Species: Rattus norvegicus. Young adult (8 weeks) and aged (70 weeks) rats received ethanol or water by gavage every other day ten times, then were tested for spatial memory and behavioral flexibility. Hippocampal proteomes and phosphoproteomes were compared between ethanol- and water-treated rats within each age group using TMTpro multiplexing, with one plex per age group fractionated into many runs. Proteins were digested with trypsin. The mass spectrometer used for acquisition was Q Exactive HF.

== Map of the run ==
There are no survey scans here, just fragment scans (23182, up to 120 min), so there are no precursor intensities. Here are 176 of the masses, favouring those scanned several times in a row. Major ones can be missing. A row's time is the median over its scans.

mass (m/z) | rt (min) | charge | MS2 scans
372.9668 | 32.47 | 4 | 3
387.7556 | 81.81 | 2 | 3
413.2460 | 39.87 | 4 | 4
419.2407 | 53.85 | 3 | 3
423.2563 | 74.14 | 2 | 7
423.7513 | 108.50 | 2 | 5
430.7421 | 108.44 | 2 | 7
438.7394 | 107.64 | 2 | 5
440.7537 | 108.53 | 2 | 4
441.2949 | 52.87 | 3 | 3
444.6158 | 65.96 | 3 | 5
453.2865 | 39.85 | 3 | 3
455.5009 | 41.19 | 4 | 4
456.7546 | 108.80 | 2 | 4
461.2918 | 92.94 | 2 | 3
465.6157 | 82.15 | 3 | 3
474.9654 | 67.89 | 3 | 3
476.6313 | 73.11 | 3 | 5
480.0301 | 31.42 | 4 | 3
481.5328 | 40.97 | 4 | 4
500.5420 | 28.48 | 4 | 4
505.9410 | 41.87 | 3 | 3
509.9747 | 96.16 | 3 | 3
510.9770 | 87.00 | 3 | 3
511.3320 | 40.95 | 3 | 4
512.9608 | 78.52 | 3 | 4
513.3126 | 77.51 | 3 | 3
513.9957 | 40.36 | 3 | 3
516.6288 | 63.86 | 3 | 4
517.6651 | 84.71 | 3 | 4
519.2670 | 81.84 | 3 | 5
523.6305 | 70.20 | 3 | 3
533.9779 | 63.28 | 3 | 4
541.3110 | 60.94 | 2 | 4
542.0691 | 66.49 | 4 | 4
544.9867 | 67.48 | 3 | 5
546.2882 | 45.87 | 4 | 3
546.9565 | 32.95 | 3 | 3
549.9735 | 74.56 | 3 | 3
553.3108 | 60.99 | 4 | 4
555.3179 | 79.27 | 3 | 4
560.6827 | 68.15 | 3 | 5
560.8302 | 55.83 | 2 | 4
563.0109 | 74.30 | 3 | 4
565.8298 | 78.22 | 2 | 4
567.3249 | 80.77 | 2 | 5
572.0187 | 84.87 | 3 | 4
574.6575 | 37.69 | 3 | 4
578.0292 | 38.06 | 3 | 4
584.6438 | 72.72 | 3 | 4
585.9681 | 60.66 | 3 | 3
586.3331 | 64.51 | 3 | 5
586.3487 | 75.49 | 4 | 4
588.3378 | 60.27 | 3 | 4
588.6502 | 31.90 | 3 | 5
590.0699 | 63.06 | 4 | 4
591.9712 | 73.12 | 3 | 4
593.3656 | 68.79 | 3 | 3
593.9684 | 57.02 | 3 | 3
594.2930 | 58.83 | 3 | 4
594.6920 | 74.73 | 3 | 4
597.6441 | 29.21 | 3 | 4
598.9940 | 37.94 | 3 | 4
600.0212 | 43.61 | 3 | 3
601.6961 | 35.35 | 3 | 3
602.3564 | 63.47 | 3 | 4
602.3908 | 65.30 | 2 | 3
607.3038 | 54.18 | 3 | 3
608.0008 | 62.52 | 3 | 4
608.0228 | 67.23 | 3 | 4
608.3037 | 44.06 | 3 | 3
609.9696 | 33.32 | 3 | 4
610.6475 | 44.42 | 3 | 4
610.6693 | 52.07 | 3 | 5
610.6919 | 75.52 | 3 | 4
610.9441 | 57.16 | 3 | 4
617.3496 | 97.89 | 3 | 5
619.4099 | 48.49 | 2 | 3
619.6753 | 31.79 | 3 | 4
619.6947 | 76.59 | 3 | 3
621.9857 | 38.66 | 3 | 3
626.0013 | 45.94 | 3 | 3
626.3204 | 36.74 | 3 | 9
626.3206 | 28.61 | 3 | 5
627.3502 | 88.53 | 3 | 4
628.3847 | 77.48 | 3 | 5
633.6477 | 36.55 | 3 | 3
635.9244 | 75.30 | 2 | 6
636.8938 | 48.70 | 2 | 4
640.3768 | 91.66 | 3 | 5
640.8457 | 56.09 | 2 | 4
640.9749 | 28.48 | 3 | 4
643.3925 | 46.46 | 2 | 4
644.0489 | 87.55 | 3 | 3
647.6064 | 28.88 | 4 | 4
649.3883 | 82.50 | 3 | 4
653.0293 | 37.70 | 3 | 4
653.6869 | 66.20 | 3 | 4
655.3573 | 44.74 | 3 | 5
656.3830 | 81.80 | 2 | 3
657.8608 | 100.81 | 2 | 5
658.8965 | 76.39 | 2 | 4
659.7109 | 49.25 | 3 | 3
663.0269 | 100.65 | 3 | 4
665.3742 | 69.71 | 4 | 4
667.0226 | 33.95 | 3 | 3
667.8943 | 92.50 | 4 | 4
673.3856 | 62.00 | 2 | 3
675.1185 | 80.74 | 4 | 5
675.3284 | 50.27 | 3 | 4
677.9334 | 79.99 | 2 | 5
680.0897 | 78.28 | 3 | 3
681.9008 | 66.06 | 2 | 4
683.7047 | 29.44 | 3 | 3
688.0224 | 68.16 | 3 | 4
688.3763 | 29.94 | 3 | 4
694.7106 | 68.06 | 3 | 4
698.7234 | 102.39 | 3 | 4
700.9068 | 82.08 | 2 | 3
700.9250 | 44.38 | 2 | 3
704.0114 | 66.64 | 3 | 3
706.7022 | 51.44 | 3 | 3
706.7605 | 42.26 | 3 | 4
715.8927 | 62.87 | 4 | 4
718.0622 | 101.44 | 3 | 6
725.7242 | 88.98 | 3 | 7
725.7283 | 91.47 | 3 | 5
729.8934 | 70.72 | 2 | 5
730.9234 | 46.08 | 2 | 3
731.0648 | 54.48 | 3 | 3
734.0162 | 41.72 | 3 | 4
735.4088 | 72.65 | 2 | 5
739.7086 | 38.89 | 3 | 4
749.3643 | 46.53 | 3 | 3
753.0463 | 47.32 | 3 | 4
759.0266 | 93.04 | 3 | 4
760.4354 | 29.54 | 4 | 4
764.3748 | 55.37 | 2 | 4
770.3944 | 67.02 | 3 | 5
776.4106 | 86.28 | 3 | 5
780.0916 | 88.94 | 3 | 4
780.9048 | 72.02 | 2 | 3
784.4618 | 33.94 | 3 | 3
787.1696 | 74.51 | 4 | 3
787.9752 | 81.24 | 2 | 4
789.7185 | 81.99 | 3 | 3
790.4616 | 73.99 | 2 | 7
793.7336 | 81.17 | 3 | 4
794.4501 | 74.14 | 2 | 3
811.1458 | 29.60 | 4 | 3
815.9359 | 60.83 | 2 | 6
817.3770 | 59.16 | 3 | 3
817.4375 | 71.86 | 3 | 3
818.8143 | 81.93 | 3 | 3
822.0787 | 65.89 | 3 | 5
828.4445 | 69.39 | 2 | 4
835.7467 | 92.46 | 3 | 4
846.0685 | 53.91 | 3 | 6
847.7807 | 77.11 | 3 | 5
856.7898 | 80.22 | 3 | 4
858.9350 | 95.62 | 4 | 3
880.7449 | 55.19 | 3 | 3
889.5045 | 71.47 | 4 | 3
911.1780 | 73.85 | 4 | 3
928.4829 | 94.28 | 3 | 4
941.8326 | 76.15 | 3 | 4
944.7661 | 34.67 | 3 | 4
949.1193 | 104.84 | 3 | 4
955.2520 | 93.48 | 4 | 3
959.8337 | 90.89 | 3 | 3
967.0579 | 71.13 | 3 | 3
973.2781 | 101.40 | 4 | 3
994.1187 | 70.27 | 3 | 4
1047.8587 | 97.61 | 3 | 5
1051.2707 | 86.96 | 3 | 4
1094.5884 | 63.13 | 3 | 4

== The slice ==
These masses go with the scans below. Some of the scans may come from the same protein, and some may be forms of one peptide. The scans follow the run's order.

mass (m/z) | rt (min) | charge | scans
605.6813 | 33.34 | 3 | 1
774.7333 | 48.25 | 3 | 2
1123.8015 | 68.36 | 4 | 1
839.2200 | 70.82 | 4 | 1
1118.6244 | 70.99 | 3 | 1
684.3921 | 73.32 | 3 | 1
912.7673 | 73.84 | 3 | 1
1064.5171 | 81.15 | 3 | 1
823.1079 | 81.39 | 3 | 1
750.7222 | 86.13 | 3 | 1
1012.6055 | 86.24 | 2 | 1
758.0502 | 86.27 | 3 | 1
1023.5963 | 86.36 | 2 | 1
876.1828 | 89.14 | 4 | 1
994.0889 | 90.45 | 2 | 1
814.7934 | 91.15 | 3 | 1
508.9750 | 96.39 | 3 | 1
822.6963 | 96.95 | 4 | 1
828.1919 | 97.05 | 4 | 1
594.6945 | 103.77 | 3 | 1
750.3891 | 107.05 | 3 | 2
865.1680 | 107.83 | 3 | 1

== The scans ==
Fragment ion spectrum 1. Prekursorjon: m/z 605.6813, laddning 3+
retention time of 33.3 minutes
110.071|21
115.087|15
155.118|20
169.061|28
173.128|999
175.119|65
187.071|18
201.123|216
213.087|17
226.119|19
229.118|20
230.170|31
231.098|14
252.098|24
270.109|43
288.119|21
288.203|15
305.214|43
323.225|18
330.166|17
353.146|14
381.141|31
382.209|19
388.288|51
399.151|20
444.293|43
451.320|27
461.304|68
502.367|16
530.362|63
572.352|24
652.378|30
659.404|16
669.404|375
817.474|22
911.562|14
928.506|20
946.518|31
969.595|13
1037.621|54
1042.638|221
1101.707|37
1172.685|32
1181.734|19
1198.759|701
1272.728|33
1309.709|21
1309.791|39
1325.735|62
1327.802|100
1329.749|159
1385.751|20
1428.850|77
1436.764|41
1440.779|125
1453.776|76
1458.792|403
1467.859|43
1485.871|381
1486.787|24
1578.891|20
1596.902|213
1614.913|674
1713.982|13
Fragment matches:
- 169.06: int(EG-H2O)
- 173.13: a(2)+
- 175.12: y(1)+
- 187.07: int(EG)
- 201.12: b(2)+
- 213.09: int(TE-H2O)
- 226.12: int(PQ)
- 229.12: int(VE)
- 231.10: int(TE)
- 270.11: int(EGT-H2O)
- 288.12: int(EGT)
- 288.20: y(2)+
- 305.21: intact tag
- 330.17: b(3)+
- 382.21: int(PQGV)
- 444.29: y(4)+
- 502.37: int(PK[TMTpro]-CO)
- 530.36: int(PK[TMTpro])
- 572.35: y(5)+
- 652.38: y(6)-NH3+
- 659.40: int(EPK[TMTpro])
- 669.40: y(6)+
- 911.56: int(PK[TMTpro]PQGV)
- 1101.71: y(7)+
- 1181.73: y(8)-NH3+
- 1198.76: y(8)+
- 1309.79: y(9)-H2O+
- 1327.80: y(9)+
- 1428.85: y(10)+
- 1467.86: y(11)-H2O+
- 1485.87: y(11)+
- 1596.90: y(12)-H2O+
- 1614.91: y(12)+
- 1713.98: y(13)+
Match: TVEGTEPK[TMTpro]PQGVIR
Chance of being right: 99%
Source protein: Ankyrin 2 (Ank2, A0A0G2KAS9)

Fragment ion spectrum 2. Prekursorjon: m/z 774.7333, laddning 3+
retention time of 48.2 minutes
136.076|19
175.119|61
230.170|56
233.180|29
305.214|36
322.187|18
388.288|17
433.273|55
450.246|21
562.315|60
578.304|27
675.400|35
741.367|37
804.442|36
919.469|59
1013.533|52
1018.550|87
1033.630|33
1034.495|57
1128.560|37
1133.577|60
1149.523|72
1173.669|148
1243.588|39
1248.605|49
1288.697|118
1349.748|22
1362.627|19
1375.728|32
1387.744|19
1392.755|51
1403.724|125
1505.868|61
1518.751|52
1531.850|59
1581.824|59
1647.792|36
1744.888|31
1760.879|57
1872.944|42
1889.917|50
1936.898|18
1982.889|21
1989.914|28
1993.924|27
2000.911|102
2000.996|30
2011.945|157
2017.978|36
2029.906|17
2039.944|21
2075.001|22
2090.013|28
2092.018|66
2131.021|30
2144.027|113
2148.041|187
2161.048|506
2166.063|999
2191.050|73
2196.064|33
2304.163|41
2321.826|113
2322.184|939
Fragment matches:
- 136.08: immonium Y
- 175.12: y(1)+
- 305.21: intact tag
- 322.19: y(2)+
- 433.27: b(1)+
- 450.25: y(3)+
- 562.32: b(2)+
- 578.30: y(4)+
- 675.40: b(3)+
- 741.37: y(5)+
- 804.44: b(4)+
- 919.47: b(5)+
- 1034.50: b(6)+
- 1149.52: b(7)+
- 1173.67: y(6)+
- 1288.70: y(7)+
- 1403.72: y(8)+
- 1518.75: y(9)+
- 1581.82: b(8)+
- 1647.79: y(10)+
- 1744.89: b(9)+
- 1760.88: y(11)+
- 1872.94: b(10)+
- 1889.92: y(12)+
- 2001.00: b(11)+
- 2322.18: p+
Match: [TMTpro]-QELEDN[Deamidated]DK[TMTpro]YQQFR
Chance of being right: 99%
Source protein: Ankyrin 2 (Ank2, A0A0G2KAS9)

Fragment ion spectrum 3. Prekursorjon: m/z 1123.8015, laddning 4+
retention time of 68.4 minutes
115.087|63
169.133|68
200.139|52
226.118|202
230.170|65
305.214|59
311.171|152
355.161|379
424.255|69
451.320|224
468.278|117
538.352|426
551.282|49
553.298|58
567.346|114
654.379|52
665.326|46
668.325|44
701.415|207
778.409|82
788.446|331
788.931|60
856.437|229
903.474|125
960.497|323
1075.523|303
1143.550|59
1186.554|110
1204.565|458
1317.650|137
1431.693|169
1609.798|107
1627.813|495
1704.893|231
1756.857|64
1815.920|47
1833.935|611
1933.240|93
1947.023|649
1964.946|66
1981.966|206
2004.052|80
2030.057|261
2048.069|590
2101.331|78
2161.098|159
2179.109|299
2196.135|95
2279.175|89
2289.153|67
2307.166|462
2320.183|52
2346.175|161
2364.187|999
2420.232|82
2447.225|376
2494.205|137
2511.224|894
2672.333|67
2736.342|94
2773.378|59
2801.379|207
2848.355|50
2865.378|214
Fragment matches:
- 226.12: int(PQ)
- 305.21: intact tag
- 311.17: int(PVN)
- 355.16: int(PQE)
- 424.26: int(PVNI)
- 451.32: y(1)+
- 468.28: b(1)+
- 538.35: y(2)+
- 551.28: int(PQEPV)
- 553.30: int(PVNIE)
- 567.35: b(2)+
- 654.38: b(3)+
- 665.33: int(PQEPVN)
- 668.33: int(PVNIED)
- 701.42: y(3)+
- 788.45: y(4)+
- 856.44: b(5)+
- 903.47: y(5)+
- 960.50: y(6)+
- 1075.52: y(7)+
- 1143.55: b(8)+
- 1186.55: y(8)-H2O+
- 1204.57: y(8)+
- 1317.65: y(9)+
- 1431.69: y(10)+
- 1609.80: y(12)-H2O+
- 1627.81: y(12)+
- 1704.89: b(10)+
- 1756.86: y(13)+
- 1815.92: b(11)-H2O+
- 1833.94: b(11)+
- 1947.02: b(12)+
- 1964.95: y(15)-NH3+
- 1981.97: y(15)+
- 2030.06: b(13)-H2O+
- 2048.07: b(13)+
- 2161.10: b(14)-H2O+
- 2179.11: b(14)+
- 2279.18: a(15)+
- 2289.15: b(15)-H2O+
- 2307.17: b(15)+
- 2346.18: b(16)-H2O+
- 2364.19: b(16)+
- 2447.23: b(17)-CH4SO+
- 2494.21: b(17)-NH3+
- 2511.22: b(17)+
- 2672.33: b(19)-CH4SO+
- 2736.34: b(19)+
- 2801.38: b(20)-CH4SO+
- 2848.36: b(20)-NH3+
- 2865.38: b(20)+
Match: [TMTpro]-YVSSDGTEK[TMTpro]EEITMQGM[Oxidation]PQEPVNIEDGDSYSK[TMTpro]
Chance of being right: 85%
Also possible: [TMTpro]-YVSSDGTEK[TMTpro]EEITM[Oxidation]QGMPQEPVNIEDGDSYSK[TMTpro], 10%
Source protein: Ankyrin 2 (Ank2, A0A0G2KAS9)

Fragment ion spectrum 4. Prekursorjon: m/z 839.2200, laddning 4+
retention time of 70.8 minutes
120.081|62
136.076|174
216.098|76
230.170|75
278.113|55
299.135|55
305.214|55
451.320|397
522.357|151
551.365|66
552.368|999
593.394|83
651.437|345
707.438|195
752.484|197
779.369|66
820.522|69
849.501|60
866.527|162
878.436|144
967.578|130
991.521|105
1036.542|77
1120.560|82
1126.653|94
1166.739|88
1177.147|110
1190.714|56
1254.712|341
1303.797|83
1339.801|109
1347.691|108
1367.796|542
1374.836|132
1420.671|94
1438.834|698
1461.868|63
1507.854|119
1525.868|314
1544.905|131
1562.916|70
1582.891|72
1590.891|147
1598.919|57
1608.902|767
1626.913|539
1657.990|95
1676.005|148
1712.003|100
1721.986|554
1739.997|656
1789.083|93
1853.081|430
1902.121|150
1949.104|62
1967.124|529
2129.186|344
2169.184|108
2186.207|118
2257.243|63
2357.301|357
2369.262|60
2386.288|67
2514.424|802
Fragment matches:
- 136.08: immonium Y
- 216.10: int(TN)
- 278.11: int(NY)
- 305.21: intact tag
- 451.32: y(1)+
- 552.37: y(2)+
- 651.44: y(3)+
- 752.48: y(4)+
- 849.50: y(5)-NH3+
- 866.53: y(5)+
- 967.58: y(6)+
- 1126.65: b(4)+
- 1190.71: b(5)-CH4SO+
- 1254.71: b(5)+
- 1303.80: b(6)-CH4SO+
- 1339.80: a(6)+
- 1367.80: b(6)+
- 1374.84: b(7)-CH4SO+
- 1438.83: b(7)+
- 1461.87: b(8)-CH4SO+
- 1507.85: b(8)-H2O+
- 1525.87: b(8)+
- 1562.92: b(9)-CH4SO+
- 1598.92: a(9)+
- 1608.90: b(9)-H2O+
- 1626.91: b(9)+
- 1676.01: b(10)-CH4SO+
- 1712.00: a(10)+
- 1721.99: b(10)-H2O+
- 1740.00: b(10)+
- 1789.08: b(11)-CH4SO+
- 1853.08: b(11)+
- 1949.10: b(12)-H2O+
- 1967.12: b(12)+
- 2169.18: b(14)-H2O+
- 2369.26: b(16)-H2O+
Match: [TMTpro]-K[TMTpro]NQM[Oxidation]QIASTLLNYGAETNTVTK[TMTpro]
Chance of being right: 99%
Source protein: Ankyrin 2 (Ank2, A0A0G2KAS9)

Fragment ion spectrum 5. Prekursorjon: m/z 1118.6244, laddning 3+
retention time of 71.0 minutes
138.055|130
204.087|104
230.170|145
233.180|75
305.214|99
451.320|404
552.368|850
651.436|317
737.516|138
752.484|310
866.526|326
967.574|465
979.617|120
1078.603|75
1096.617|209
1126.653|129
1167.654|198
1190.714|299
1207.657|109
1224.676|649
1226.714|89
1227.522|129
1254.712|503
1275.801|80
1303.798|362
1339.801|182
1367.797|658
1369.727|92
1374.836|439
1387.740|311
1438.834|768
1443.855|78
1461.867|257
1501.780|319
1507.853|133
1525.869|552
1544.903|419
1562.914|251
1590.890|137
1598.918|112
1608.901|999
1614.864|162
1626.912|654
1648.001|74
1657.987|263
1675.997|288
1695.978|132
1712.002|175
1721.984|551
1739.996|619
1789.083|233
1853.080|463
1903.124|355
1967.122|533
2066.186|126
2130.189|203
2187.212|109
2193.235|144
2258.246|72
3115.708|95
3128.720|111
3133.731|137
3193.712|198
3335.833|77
The same neutral mass as scan 4, at another charge and at about the same time. Shared peaks include scan 4's b(11)+, b(12)+, y(1)+, y(2)+, y(3)+, y(4)+, y(5)+ and y(6)+.
Fragment matches:
- 305.21: intact tag
- 451.32: y(1)+
- 552.37: y(2)+
- 651.44: y(3)+
- 737.52: b(1)+
- 752.48: y(4)+
- 866.53: y(5)+
- 967.57: y(6)+
- 979.62: b(3)+
- 1078.60: y(7)-H2O+
- 1096.62: y(7)+
- 1126.65: b(4)+
- 1167.65: y(8)+
- 1190.71: b(5)-CH4SO+
- 1207.66: y(9)-NH3+
- 1224.68: y(9)+
- 1226.71: a(5)+
- 1254.71: b(5)+
- 1303.80: b(6)-CH4SO+
- 1339.80: a(6)+
- 1367.80: b(6)+
- 1369.73: y(10)-H2O+
- 1374.84: b(7)-CH4SO+
- 1387.74: y(10)+
- 1438.83: b(7)+
- 1461.87: b(8)-CH4SO+
- 1501.78: y(11)+
- 1507.85: b(8)-H2O+
- 1525.87: b(8)+
- 1562.91: b(9)-CH4SO+
- 1598.92: a(9)+
- 1608.90: b(9)-H2O+
- 1614.86: y(12)+
- 1626.91: b(9)+
- 1676.00: b(10)-CH4SO+
- 1712.00: a(10)+
- 1721.98: b(10)-H2O+
- 1740.00: b(10)+
- 1789.08: b(11)-CH4SO+
- 1853.08: b(11)+
- 1903.12: b(12)-CH4SO+
- 1967.12: b(12)+
- 2066.19: b(13)-CH4SO+
- 2130.19: b(13)+
- 2187.21: b(14)+
- 2258.25: b(15)+
Match: [TMTpro]-K[TMTpro]NQM[Oxidation]QIASTLLNYGAETNTVTK[TMTpro]
Chance of being right: 99%
Source protein: Ankyrin 2 (Ank2, A0A0G2KAS9)

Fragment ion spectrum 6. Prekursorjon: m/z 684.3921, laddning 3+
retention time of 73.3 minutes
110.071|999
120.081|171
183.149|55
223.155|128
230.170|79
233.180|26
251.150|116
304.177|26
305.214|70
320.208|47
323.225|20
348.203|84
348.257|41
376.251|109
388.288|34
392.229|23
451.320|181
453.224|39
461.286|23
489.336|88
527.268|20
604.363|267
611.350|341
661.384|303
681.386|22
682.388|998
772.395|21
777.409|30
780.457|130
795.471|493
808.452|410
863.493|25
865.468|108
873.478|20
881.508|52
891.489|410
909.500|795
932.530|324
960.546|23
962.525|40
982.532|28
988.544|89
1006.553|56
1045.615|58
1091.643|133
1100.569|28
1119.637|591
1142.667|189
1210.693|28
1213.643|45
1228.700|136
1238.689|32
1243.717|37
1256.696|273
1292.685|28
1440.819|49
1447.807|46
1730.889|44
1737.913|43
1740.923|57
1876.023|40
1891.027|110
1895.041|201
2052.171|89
Fragment matches:
- 110.07: immonium H
- 120.08: immonium F
- 223.16: int(LH-CO)
- 251.15: int(LH)
- 305.21: intact tag
- 348.20: int(PLH)
- 348.26: a(1)+
- 376.25: b(1)+
- 451.32: y(1)+
- 461.29: int(PLHI)
- 489.34: b(2)+
- 604.36: b(3)+
- 611.35: y(2)+
- 661.38: b(4)+
- 682.39: y(3)+
- 780.46: a(5)+
- 795.47: y(4)+
- 808.45: b(5)+
- 881.51: a(6)+
- 891.49: b(6)-H2O+
- 909.50: b(6)+
- 932.53: y(5)+
- 988.54: b(7)-H2O+
- 1006.55: b(7)+
- 1045.62: y(6)+
- 1091.64: a(8)+
- 1119.64: b(8)+
- 1142.67: y(7)+
- 1228.70: a(9)+
- 1238.69: b(9)-H2O+
- 1243.72: y(8)+
- 1256.70: b(9)+
- 1440.82: b(11)+
- 1447.81: y(10)+
Match: [TMTpro]-ALN[Deamidated]GFTPLHIAC[Carbamidomethyl]K[TMTpro]
Chance of being right: 99%
Source protein: Ankyrin 2 (Ank2, A0A0G2KAS9)

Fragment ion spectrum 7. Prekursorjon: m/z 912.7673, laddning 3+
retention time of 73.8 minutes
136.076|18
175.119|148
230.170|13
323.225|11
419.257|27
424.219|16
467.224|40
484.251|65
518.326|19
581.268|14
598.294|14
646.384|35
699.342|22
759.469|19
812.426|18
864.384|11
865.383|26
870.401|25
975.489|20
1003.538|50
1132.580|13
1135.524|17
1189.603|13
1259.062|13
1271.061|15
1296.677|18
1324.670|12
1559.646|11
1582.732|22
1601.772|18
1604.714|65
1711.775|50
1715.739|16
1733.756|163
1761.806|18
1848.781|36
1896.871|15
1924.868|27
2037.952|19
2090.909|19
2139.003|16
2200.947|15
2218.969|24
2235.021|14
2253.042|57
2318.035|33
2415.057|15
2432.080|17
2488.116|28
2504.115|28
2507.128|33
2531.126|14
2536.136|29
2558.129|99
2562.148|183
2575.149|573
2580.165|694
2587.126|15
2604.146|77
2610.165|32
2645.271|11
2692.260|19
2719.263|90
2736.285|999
Fragment matches: none
Match: unknown

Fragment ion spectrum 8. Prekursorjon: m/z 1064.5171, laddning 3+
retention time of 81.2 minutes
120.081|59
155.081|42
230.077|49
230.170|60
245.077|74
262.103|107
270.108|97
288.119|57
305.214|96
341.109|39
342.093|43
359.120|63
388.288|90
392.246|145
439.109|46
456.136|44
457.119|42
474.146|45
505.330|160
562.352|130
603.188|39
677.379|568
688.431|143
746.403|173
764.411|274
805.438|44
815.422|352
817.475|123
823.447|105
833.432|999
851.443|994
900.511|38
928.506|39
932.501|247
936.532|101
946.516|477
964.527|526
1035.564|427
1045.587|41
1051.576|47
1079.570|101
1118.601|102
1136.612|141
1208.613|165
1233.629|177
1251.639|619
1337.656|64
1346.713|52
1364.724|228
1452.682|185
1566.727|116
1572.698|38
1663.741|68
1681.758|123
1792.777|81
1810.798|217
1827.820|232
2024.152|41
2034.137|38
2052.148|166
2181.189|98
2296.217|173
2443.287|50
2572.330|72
Fragment matches:
- 120.08: immonium F
- 230.08: int(DN)
- 245.08: y(2)-NH3+
- 262.10: y(2)+
- 270.11: int(ATD-H2O)
- 288.12: int(ATD)
- 305.21: intact tag
- 359.12: y(3)-NH3+
- 392.25: b(1)+
- 474.15: y(4)-NH3+
- 505.33: b(2)+
- 562.35: b(3)+
- 603.19: y(5)-NH3+
- 677.38: b(4)+
- 688.43: int(PSAK[TMTpro])
- 746.40: b(5)-H2O+
- 764.41: b(5)+
- 817.48: int(PSAK[TMTpro]E)
- 823.45: a(6)+
- 833.43: b(6)-H2O+
- 851.44: b(6)+
- 932.50: int(PSAK[TMTpro]ED)
- 936.53: a(7)+
- 946.52: b(7)-H2O+
- 964.53: b(7)+
- 1035.56: b(8)+
- 1118.60: b(9)-H2O+
- 1136.61: b(9)+
- 1233.63: b(10)-H2O+
- 1251.64: b(10)+
- 1346.71: b(11)-H2O+
- 1364.72: b(11)+
- 1572.70: y(10)+
- 1810.80: y(13)-NH3+
- 1827.82: y(13)+
- 2024.15: a(15)+
- 2034.14: b(15)-H2O+
- 2052.15: b(15)+
- 2181.19: b(16)+
- 2296.22: b(17)+
- 2443.29: b(18)+
- 2572.33: b(19)+
Match: [TMTpro]-SLGDSSLATDLPSAK[TMTpro]EDFEEDNNE
Chance of being right: 99%
Source protein: Ankyrin 2 (Ank2, A0A0G2KAS9)

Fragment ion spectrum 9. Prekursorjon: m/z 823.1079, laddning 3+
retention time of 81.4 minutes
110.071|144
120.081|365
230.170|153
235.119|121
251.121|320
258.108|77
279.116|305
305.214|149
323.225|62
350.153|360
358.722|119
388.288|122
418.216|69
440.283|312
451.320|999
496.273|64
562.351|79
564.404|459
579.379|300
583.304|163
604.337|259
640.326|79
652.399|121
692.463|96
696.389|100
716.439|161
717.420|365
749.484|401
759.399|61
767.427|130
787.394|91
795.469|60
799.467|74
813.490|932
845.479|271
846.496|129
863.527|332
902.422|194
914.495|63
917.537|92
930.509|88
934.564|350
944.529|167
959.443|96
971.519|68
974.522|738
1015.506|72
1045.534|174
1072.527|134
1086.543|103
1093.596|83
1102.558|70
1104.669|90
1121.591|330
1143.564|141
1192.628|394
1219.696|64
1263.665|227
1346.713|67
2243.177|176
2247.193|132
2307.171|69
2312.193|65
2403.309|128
Fragment matches:
- 110.07: immonium H
- 120.08: immonium F
- 235.12: int(PH)
- 258.11: int(QE)
- 305.21: intact tag
- 358.72: y(3)++
- 451.32: y(1)+
- 562.35: y(2)-NH3+
- 579.38: y(2)+
- 604.34: b(3)+
- 716.44: y(3)+
- 717.42: b(4)+
- 813.49: y(4)+
- 845.48: b(5)+
- 944.53: y(5)+
- 974.52: b(6)+
- 1093.60: a(7)+
- 1121.59: b(7)+
- 1192.63: b(8)+
- 1263.67: b(9)+
- 1346.71: y(9)+
Match: [TMTpro]-GNQLQEFAAM[Oxidation]LMPHQK[TMTpro]
Chance of being right: 95%
Source protein: COP9 signalosome complex subunit 4 (Cops4, Q68FS2)

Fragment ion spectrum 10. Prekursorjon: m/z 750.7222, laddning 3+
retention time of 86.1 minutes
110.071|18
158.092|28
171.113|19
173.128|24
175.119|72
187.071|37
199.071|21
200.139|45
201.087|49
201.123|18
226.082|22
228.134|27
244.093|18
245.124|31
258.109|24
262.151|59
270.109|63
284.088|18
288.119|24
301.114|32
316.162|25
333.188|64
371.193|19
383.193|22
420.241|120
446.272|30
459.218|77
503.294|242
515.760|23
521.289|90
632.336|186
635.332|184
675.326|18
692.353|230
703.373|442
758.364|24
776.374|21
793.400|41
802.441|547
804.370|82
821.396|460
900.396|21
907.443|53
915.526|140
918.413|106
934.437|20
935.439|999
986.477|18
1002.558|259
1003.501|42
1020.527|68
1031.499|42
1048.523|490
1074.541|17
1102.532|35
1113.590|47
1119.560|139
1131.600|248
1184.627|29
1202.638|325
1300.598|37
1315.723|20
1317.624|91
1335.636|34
Fragment matches:
- 158.09: y(1)-NH3+
- 171.11: int(VA)
- 173.13: int(SL-CO)
- 175.12: y(1)+
- 187.07: int(GE)
- 200.14: int(NI-CO)
- 201.09: int(AE)
- 201.12: int(SL)
- 226.08: int(EN-H2O)
- 228.13: int(NI)
- 244.09: int(EN)
- 245.12: y(2)-NH3+
- 258.11: int(AEG)
- 262.15: y(2)+
- 270.11: int(AES-H2O)
- 288.12: int(AES)
- 301.11: int(NGE)
- 316.16: y(3)-NH3+
- 333.19: y(3)+
- 371.19: int(AEGL)
- 420.24: b(1)+
- 446.27: y(4)+
- 503.29: y(5)+
- 521.29: b(2)+
- 632.34: y(6)+
- 635.33: b(3)+
- 675.33: b(4)-NH3+
- 692.35: b(4)+
- 703.37: y(7)+
- 793.40: a(5)+
- 802.44: y(8)+
- 804.37: b(5)-NH3+
- 821.40: b(5)+
- 907.44: y(18)-NH3++
- 915.53: y(9)+
- 918.41: b(6)-NH3+
- 935.44: b(6)+
- 1002.56: y(10)+
- 1020.53: a(7)+
- 1031.50: b(7)-NH3+
- 1048.52: b(7)+
- 1102.53: b(8)-NH3+
- 1113.59: y(11)-H2O+
- 1119.56: b(8)+
- 1131.60: y(11)+
- 1184.63: y(12)-H2O+
- 1202.64: y(12)+
- 1315.72: y(13)+
- 1317.62: b(10)-H2O+
- 1335.64: b(10)+
Match: [TMTpro]-DTNGENIAESLVAEGLASR
Chance of being right: 99%
Source protein: Staphylococcal nuclease domain-containing protein 1 (Snd1, Q66X93)

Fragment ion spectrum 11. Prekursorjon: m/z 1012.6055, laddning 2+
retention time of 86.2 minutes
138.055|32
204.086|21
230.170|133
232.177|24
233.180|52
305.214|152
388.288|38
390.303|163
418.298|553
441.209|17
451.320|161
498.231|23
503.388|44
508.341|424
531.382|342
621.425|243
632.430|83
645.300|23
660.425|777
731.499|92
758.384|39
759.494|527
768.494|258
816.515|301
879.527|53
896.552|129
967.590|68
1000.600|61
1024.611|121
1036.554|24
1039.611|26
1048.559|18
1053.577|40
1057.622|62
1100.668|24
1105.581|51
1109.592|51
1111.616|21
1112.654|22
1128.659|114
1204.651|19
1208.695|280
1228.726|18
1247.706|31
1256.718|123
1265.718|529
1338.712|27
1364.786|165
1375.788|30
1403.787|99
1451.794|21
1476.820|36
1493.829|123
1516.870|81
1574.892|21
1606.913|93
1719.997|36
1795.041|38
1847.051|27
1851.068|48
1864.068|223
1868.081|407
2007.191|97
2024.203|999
Fragment matches:
- 305.21: intact tag
- 390.30: a(1)+
- 418.30: b(1)+
- 441.21: int(PSGAQ)
- 451.32: y(1)+
- 503.39: a(2)+
- 508.34: y(2)+
- 531.38: b(2)+
- 621.43: y(3)+
- 632.43: a(3)+
- 660.43: b(3)+
- 731.50: a(4)+
- 759.49: b(4)+
- 768.49: y(4)+
- 816.52: b(5)+
- 879.53: y(5)-NH3+
- 896.55: y(5)+
- 967.59: y(6)+
- 1000.60: b(7)+
- 1024.61: y(7)+
- 1039.61: b(8)-H2O+
- 1057.62: b(8)+
- 1100.67: a(9)+
- 1128.66: b(9)+
- 1208.70: y(9)+
- 1228.73: a(10)+
- 1247.71: y(10)-H2O+
- 1256.72: b(10)+
- 1265.72: y(10)+
- 1364.79: y(11)+
- 1375.79: a(11)+
- 1403.79: b(11)+
- 1493.83: y(12)+
- 1516.87: b(12)+
- 1606.91: y(13)+
- 2024.20: p+
Match: [TMTpro]-LIEVGPSGAQFLGK[TMTpro]
Chance of being right: 99%
Source protein: Ankyrin 2 (Ank2, A0A0G2KAS9)

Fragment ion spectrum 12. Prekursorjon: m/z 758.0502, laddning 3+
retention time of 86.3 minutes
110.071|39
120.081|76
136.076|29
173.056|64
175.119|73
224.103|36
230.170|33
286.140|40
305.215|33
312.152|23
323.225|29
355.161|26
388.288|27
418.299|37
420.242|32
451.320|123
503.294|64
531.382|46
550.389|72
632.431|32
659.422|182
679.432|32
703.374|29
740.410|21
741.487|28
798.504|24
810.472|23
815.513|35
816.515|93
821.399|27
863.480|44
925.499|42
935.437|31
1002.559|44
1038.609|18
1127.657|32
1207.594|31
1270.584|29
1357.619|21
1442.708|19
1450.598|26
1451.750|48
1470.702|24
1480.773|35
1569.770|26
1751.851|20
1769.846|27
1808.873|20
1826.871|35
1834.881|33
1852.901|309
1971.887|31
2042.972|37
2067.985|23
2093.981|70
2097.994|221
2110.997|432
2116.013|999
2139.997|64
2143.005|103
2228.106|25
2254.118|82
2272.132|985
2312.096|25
Relative to scan 10, this peptide measures about 21.98 Da heavier. Shared peaks include scan 10's b(1)+, b(5)+, b(6)+, y(1)+, y(5)+, y(7)+ and y(10)+. Shifted by that mass: scan 10's b(10)+ to 1357.62.
Fragment matches:
- 175.12: y(1)+
- 305.22: intact tag
- 420.24: b(1)+
- 503.29: y(5)+
- 703.37: y(7)+
- 821.40: b(5)+
- 935.44: b(6)+
- 1002.56: y(10)+
- 1207.59: y(12)-NH3+
- 1270.58: b(9)+
- 1357.62: b(10)+
- 1442.71: a(11)+
- 1451.75: y(14)+
- 1470.70: b(11)+
- 1569.77: b(12)+
- 1751.85: y(17)+
- 1769.85: b(14)+
- 1808.87: b(15)-H2O+
- 1826.87: b(15)+
- 1834.88: y(18)-H2O+
- 1852.90: y(18)+
- 2272.13: p+
Match: [TMTpro]-DTNGENIAESLVAEGLASR, carrying a sodium ion in place of a proton (+21.982 Da) at an undetermined site
Chance of being right: 90%
Source protein: Staphylococcal nuclease domain-containing protein 1 (Snd1, Q66X93)

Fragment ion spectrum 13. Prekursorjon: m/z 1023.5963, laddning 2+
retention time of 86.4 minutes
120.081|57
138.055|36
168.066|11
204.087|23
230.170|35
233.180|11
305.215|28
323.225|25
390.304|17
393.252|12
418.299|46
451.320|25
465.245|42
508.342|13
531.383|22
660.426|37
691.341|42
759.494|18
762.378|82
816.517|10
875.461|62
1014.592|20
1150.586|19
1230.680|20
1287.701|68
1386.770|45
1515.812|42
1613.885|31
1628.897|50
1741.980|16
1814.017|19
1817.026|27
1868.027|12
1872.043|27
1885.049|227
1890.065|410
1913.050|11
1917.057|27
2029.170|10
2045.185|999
Fragment matches: none
Match: unknown

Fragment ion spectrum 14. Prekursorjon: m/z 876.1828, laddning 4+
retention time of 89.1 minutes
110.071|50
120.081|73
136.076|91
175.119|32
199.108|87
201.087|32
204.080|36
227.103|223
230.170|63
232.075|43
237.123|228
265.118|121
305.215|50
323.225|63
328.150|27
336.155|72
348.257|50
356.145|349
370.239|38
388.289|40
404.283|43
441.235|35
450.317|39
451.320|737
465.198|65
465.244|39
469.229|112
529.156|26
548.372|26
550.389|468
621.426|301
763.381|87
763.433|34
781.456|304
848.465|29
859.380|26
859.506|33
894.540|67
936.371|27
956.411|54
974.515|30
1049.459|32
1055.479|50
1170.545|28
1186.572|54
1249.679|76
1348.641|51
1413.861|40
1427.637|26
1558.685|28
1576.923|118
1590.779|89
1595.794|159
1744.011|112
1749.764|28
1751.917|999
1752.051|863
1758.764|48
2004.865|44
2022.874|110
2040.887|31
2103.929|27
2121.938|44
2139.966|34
Fragment matches:
- 110.07: immonium H
- 120.08: immonium F
- 136.08: immonium Y
- 199.11: int(PE-CO)
- 201.09: int(AE)
- 204.08: int(C[Carbamidomethyl]A-CO)
- 227.10: int(PE)
- 232.08: int(C[Carbamidomethyl]A)
- 237.12: a(2)+
- 265.12: b(2)+
- 305.22: intact tag
- 336.16: b(3)+
- 356.15: int(PEE)
- 451.32: y(1)+
- 465.20: b(4)+
- 469.23: int(LPEE)
- 550.39: y(2)+
- 621.43: y(3)+
- 781.46: y(4)+
- 848.47: y(12)++
- 894.54: y(5)+
- 936.37: b(8)-H2O+
- 1049.46: b(9)-H2O+
- 1249.68: y(8)+
- 1749.76: b(15)+
- 2022.87: b(18)-H2O+
- 2040.89: b(18)+
- 2121.94: b(19)-H2O+
- 2139.97: b(19)+
Match: TYAEMEQTITLDHSEGFSVLPEELC[Carbamidomethyl]AVK[TMTpro]
Chance of being right: 90%
Source protein: Ankyrin 2 (Ank2, A0A0G2KAS9)

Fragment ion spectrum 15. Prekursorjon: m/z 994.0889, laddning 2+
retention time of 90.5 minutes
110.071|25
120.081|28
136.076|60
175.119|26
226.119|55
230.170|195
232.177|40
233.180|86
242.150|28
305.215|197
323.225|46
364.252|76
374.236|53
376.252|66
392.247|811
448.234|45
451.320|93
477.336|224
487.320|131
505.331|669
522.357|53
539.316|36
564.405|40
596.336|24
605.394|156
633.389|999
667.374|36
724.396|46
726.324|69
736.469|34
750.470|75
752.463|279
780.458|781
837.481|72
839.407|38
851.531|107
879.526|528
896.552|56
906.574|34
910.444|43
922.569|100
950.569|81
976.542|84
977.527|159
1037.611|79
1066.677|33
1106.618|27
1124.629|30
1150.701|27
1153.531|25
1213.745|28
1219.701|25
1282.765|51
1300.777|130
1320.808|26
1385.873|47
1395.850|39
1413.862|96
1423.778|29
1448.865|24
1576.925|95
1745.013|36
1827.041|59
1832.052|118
Fragment matches:
- 136.08: immonium Y
- 305.22: intact tag
- 376.25: b(1)+
- 451.32: y(1)+
- 539.32: b(2)+
- 564.41: y(2)+
- 596.34: b(3)+
- 667.37: b(4)+
- 724.40: b(5)+
- 750.47: y(4)+
- 837.48: b(6)+
- 922.57: a(7)+
- 950.57: b(7)+
- 1106.62: b(9)-H2O+
- 1124.63: b(9)+
- 1150.70: y(8)+
- 1219.70: b(10)-H2O+
- 1320.81: y(10)+
- 1423.78: b(12)+
- 1448.87: y(12)+
Match: [TMTpro]-AYGAGLLSSIGELK[TMTpro]
Chance of being right: 90%
Source protein: Tryptophan 5-hydroxylase 2 (Tph2, Q8CGU9)

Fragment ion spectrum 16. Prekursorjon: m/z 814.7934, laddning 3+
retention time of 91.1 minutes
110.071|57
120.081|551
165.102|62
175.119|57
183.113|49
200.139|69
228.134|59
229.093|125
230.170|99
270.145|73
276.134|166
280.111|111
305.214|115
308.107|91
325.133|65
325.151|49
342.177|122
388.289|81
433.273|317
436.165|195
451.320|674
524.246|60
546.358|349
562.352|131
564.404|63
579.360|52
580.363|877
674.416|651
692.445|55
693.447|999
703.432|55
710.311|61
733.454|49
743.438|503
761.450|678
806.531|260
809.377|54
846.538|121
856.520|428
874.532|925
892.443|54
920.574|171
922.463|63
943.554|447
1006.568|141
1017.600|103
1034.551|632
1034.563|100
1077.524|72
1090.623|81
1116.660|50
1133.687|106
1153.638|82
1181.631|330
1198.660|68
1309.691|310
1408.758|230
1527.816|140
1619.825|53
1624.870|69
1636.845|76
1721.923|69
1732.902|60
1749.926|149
Fragment matches:
- 120.08: immonium F
- 200.14: int(QV-CO)
- 228.13: int(QV)
- 229.09: int(NN)
- 276.13: int(FQ)
- 280.11: int(C[Carbamidomethyl]F-CO)
- 305.21: intact tag
- 308.11: int(C[Carbamidomethyl]F)
- 342.18: int(QVN)
- 433.27: b(1)+
- 436.17: int(C[Carbamidomethyl]FQ)
- 451.32: y(1)+
- 546.36: b(2)+
- 562.35: y(2)-H2O+
- 580.36: y(2)+
- 674.42: b(3)+
- 693.45: y(3)+
- 733.45: a(4)+
- 743.44: b(4)-H2O+
- 761.45: b(4)+
- 806.53: y(4)+
- 846.54: a(5)+
- 856.52: b(5)-H2O+
- 874.53: b(5)+
- 920.57: y(5)+
- 1006.57: a(6)+
- 1017.60: y(6)-NH3+
- 1034.56: b(6)+
- 1116.66: y(7)-NH3+
- 1133.69: y(7)+
- 1153.64: a(7)+
- 1181.63: b(7)+
- 1309.69: b(8)+
- 1408.76: b(9)+
- 1619.83: b(11)-NH3+
- 1636.85: b(11)+
- 1721.92: a(12)+
- 1732.90: b(12)-NH3+
- 1749.93: b(12)+
Match: [TMTpro]-QIQSLC[Carbamidomethyl]FQVNNLLEK[TMTpro]
Chance of being right: 99%
Source protein: COP9 signalosome complex subunit 4 (Cops4, Q68FS2)

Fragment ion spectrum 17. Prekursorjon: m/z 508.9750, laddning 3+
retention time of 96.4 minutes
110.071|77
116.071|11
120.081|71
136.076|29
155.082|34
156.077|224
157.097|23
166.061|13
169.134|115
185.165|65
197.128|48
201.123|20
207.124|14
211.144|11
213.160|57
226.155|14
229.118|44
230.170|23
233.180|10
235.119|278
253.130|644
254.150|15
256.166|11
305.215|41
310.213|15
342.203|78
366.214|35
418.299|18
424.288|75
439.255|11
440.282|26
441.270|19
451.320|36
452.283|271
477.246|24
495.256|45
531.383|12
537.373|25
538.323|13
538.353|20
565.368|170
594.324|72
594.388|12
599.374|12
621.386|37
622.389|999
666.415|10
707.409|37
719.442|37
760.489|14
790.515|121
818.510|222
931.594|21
Fragment matches:
- 110.07: immonium H
- 120.08: immonium F
- 155.08: int(GP)
- 156.08: y(1)+
- 169.13: int(PV-CO)
- 185.17: int(VI-CO)
- 197.13: int(PV)
- 201.12: int(VE-CO)
- 211.14: int(IP)
- 213.16: int(VI)
- 229.12: int(VE)
- 235.12: y(2)-H2O+
- 253.13: y(2)+
- 254.15: int(GPV)
- 305.22: intact tag
- 310.21: int(PVI)
- 342.20: int(IVE)
- 366.21: y(3)+
- 424.29: a(1)+
- 439.26: int(VEIP)
- 441.27: int(VIVE)
- 452.28: b(1)+
- 477.25: y(4)-H2O+
- 495.26: y(4)+
- 537.37: a(2)+
- 538.32: int(PVIVE)
- 565.37: b(2)+
- 594.32: y(5)+
- 594.39: a(3)+
- 622.39: b(3)+
- 707.41: y(6)+
- 719.44: b(4)+
- 790.52: a(5)+
- 818.51: b(5)+
- 931.59: b(6)+
Match: [TMTpro]-FLGPVIVEIPH
Chance of being right: 99%
Source protein: Ankyrin 2 (Ank2, A0A0G2KAS9)

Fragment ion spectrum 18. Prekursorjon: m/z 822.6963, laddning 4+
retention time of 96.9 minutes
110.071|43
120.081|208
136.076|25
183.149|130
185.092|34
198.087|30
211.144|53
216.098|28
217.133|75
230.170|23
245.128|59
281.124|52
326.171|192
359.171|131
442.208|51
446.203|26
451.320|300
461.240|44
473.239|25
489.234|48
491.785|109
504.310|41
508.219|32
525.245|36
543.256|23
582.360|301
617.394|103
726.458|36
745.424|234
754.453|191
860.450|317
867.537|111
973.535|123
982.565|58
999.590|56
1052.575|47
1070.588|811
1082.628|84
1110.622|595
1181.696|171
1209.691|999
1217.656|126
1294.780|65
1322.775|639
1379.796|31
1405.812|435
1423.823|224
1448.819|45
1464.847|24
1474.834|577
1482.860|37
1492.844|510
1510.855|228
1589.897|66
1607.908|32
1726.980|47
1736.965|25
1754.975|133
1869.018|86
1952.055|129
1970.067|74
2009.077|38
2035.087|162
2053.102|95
Fragment matches:
- 110.07: immonium H
- 120.08: immonium F
- 136.08: immonium Y
- 183.15: int(PL-CO)
- 185.09: int(SP)
- 198.09: int(NT-H2O)
- 211.14: int(PL)
- 216.10: int(NT)
- 217.13: int(PF-CO)
- 245.13: int(PF)
- 326.17: int(PLD)
- 359.17: int(PFN)
- 446.20: int(SPFN)
- 451.32: y(1)+
- 473.24: int(FPLD)
- 489.23: int(PLDY)
- 491.79: b(6)++
- 504.31: b(2)+
- 582.36: y(2)+
- 617.39: b(3)+
- 726.46: a(4)+
- 745.42: y(3)+
- 754.45: b(4)+
- 860.45: y(4)+
- 867.54: b(5)+
- 973.54: y(5)+
- 982.57: b(6)+
- 1052.58: y(6)-H2O+
- 1070.59: y(6)+
- 1082.63: a(7)+
- 1110.62: b(7)+
- 1181.70: a(8)+
- 1209.69: b(8)+
- 1217.66: y(7)+
- 1294.78: a(9)+
- 1322.78: b(9)+
- 1405.81: b(10)-H2O+
- 1423.82: b(10)+
- 1482.86: a(11)+
- 1492.84: b(11)-H2O+
- 1510.86: b(11)+
- 1589.90: b(12)-H2O+
- 1607.91: b(12)+
- 1726.98: a(13)+
- 1736.97: b(13)-H2O+
- 1754.98: b(13)+
- 1869.02: b(14)+
- 1952.06: b(15)-H2O+
- 1970.07: b(15)+
- 2053.10: b(16)-H2O+
Match: [TMTpro]-AQIHLDQVITSPFNTTFPLDYMK[TMTpro]
Chance of being right: 99%
Source protein: Ankyrin 2 (Ank2, A0A0G2KAS9)

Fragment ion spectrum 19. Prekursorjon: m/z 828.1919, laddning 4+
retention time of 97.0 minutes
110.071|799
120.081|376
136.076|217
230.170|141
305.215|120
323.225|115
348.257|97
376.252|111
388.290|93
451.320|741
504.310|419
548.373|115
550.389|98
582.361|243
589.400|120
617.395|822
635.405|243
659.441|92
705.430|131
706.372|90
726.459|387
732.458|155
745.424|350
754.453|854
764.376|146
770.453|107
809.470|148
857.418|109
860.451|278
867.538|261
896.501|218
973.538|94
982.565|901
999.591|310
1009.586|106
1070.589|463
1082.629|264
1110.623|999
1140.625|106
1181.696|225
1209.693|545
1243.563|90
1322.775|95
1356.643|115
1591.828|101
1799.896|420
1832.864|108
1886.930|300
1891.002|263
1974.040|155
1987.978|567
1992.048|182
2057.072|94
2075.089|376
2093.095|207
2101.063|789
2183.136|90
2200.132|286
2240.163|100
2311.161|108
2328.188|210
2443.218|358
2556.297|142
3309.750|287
Fragment matches: none
Match: no reliable match

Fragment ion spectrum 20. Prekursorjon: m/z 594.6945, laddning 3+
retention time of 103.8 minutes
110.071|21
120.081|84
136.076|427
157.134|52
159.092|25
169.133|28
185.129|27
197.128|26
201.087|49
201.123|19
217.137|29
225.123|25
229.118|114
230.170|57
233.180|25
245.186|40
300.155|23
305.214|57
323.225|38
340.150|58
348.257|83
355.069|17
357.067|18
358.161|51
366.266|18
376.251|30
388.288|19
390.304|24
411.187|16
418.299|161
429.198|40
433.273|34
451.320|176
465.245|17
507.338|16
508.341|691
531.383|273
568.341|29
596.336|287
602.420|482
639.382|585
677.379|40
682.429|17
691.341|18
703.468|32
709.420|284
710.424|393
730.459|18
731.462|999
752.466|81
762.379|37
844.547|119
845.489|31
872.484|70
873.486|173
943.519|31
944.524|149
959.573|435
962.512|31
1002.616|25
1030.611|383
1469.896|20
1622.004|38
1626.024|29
Fragment matches:
- 157.13: int(LA-CO)
- 185.13: int(LA)
- 201.09: int(AE)
- 201.12: int(LD-CO)
- 229.12: int(LD)
- 300.16: int(LDA)
- 305.21: intact tag
- 340.15: int(ELD-H2O)
- 358.16: int(ELD)
- 390.30: a(1)+
- 418.30: b(1)+
- 429.20: int(AELD)
- 451.32: y(1)+
- 508.34: y(2)+
- 531.38: b(2)+
- 602.42: b(3)+
- 639.38: y(3)+
- 703.47: a(4)+
- 731.46: b(4)+
- 752.47: y(4)+
- 844.55: b(5)+
- 959.57: b(6)+
- 1002.62: a(7)+
- 1030.61: b(7)+
Match: [TMTpro]-LLAELDAIMGK[TMTpro]
Chance of being right: 99%
Source protein: MORC family CW-type zinc finger 3 (Morc3, A0A096MIX0)

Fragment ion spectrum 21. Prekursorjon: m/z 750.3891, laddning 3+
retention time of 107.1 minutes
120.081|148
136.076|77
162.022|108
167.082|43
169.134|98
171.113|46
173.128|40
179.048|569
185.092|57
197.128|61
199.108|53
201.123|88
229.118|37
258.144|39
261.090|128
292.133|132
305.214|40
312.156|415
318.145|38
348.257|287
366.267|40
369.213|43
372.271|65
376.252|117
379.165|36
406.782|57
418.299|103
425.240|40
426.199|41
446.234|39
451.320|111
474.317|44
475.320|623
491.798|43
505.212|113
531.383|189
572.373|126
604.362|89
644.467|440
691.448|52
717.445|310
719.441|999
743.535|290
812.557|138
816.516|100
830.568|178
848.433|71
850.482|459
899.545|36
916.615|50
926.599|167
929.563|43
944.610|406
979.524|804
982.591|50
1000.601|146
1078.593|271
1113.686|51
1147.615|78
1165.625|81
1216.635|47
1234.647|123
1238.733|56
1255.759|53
Fragment matches:
- 120.08: immonium F
- 169.13: int(VP-CO)
- 171.11: int(LG)
- 173.13: int(SL-CO)
- 179.05: y(1)+
- 197.13: int(VP)
- 201.12: int(SL)
- 229.12: int(EV)
- 258.14: int(SLG)
- 261.09: int(ME)
- 292.13: y(2)+
- 305.21: intact tag
- 348.26: a(1)+
- 376.25: b(1)+
- 379.17: y(3)+
- 475.32: b(2)+
- 505.21: int(PFME)
- 572.37: b(3)+
- 691.45: a(4)+
- 719.44: b(4)+
- 850.48: b(5)+
- 979.52: b(6)+
- 1078.59: b(7)+
- 1147.62: b(8)-H2O+
- 1165.63: b(8)+
- 1234.65: b(9)-H2O+
Match: [TMTpro]-AVPFMEVSSLGVTTFSLC[Carbamidomethyl]
Chance of being right: 99%
Source protein: G-protein coupled receptor 37-like 1 (Gpr37l1, Q9QYC5)

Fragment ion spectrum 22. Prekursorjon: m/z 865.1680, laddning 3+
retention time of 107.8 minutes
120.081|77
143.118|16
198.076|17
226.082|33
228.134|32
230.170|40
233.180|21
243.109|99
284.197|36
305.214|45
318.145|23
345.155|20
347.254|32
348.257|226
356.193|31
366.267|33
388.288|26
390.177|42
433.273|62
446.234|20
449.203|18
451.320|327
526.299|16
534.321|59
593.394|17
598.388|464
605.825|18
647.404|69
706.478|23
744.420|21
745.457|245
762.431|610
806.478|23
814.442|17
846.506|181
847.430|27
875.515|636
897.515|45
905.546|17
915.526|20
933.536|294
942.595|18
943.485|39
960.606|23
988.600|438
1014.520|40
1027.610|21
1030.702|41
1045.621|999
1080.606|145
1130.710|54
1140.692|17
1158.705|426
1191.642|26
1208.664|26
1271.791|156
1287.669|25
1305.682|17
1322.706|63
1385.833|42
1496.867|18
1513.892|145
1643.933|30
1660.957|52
Fragment matches:
- 120.08: immonium F
- 228.13: int(IN)
- 243.11: int(NQ)
- 284.20: int(LLG)
- 305.21: intact tag
- 356.19: int(INQ)
- 390.18: int(NQF)
- 433.27: b(1)+
- 451.32: y(1)+
- 534.32: b(2)+
- 598.39: y(2)+
- 647.40: b(3)+
- 744.42: b(4)-H2O+
- 745.46: y(3)+
- 762.43: b(4)+
- 846.51: y(4)+
- 875.52: b(5)+
- 915.53: y(5)-H2O+
- 933.54: y(5)+
- 960.61: a(6)+
- 988.60: b(6)+
- 1027.61: b(7)-H2O+
- 1045.62: b(7)+
- 1080.61: y(6)+
- 1130.71: a(8)+
- 1140.69: b(8)-H2O+
- 1158.71: b(8)+
- 1191.64: y(7)-NH3+
- 1208.66: y(7)+
- 1271.79: b(9)+
- 1305.68: y(8)-NH3+
- 1322.71: y(8)+
- 1385.83: b(10)+
- 1496.87: b(11)-NH3+
- 1513.89: b(11)+
- 1643.93: b(12)-NH3+
- 1660.96: b(12)+
Match: [TMTpro]-QTLDLLGLINQFSTFFK[TMTpro]
Chance of being right: 99%
Source protein: G-protein coupled receptor 37-like 1 (Gpr37l1, Q9QYC5)

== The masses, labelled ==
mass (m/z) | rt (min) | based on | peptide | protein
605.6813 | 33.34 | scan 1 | TVEGTEPK[TMTpro]PQGVIR | Ank2
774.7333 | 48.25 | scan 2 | [TMTpro]-QELEDN[Deamidated]DK[TMTpro]YQQFR | Ank2
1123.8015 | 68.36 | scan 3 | [TMTpro]-YVSSDGTEK[TMTpro]EEITMQGM[Oxidation]PQEPVNIEDGDSYSK[TMTpro] (site uncertain) | Ank2
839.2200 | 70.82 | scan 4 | [TMTpro]-K[TMTpro]NQM[Oxidation]QIASTLLNYGAETNTVTK[TMTpro] | Ank2
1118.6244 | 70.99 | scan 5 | [TMTpro]-K[TMTpro]NQM[Oxidation]QIASTLLNYGAETNTVTK[TMTpro] | Ank2
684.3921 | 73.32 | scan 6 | [TMTpro]-ALN[Deamidated]GFTPLHIAC[Carbamidomethyl]K[TMTpro] | Ank2
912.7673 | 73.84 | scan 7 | unknown | -
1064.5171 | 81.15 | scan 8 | [TMTpro]-SLGDSSLATDLPSAK[TMTpro]EDFEEDNNE | Ank2
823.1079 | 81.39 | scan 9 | [TMTpro]-GNQLQEFAAM[Oxidation]LMPHQK[TMTpro] | Cops4
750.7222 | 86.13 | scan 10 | [TMTpro]-DTNGENIAESLVAEGLASR | Snd1
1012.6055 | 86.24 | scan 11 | [TMTpro]-LIEVGPSGAQFLGK[TMTpro] | Ank2
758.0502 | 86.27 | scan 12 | [TMTpro]-DTNGENIAESLVAEGLASR with a sodium ion in place of a proton (+21.982 Da) (unlocalised) | Snd1
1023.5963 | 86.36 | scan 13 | unknown | -
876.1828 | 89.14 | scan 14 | TYAEMEQTITLDHSEGFSVLPEELC[Carbamidomethyl]AVK[TMTpro] | Ank2
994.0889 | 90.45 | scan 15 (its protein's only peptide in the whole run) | [TMTpro]-AYGAGLLSSIGELK[TMTpro] | Tph2 (rests on one peptide)
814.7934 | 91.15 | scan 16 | [TMTpro]-QIQSLC[Carbamidomethyl]FQVNNLLEK[TMTpro] | Cops4
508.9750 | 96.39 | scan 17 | [TMTpro]-FLGPVIVEIPH | Ank2
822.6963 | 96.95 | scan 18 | [TMTpro]-AQIHLDQVITSPFNTTFPLDYMK[TMTpro] | Ank2
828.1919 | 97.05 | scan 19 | unknown | -
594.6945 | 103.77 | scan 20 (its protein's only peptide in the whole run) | [TMTpro]-LLAELDAIMGK[TMTpro] | Morc3 (rests on one peptide)
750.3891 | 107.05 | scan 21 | [TMTpro]-AVPFMEVSSLGVTTFSLC[Carbamidomethyl] | Gpr37l1
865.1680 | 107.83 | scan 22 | [TMTpro]-QTLDLLGLINQFSTFFK[TMTpro] | Gpr37l1

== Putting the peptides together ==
- Scans 1, 2, 3, 4, 5, 6, 8, 11, 14, 17 and 18: 10 peptides of Ankyrin 2 (Ank2, A0A0G2KAS9). These scans cover residues 410-422, 654-675, 1045-1058, 1088-1098, 2159-2171, 2179-2201, 2403-2416, 3670-3697, 3902-3933 and 3990-4013 of its 4013 residues.
- Scans 9 and 16: 2 peptides of COP9 signalosome complex subunit 4 (Cops4, Q68FS2). These scans cover residues 275-290 and 373-387 of its 406 residues.
- Scans 21 and 22: 2 peptides of G-protein coupled receptor 37-like 1 (Gpr37l1, Q9QYC5). These scans cover residues 205-222 and 392-408 of its 481 residues.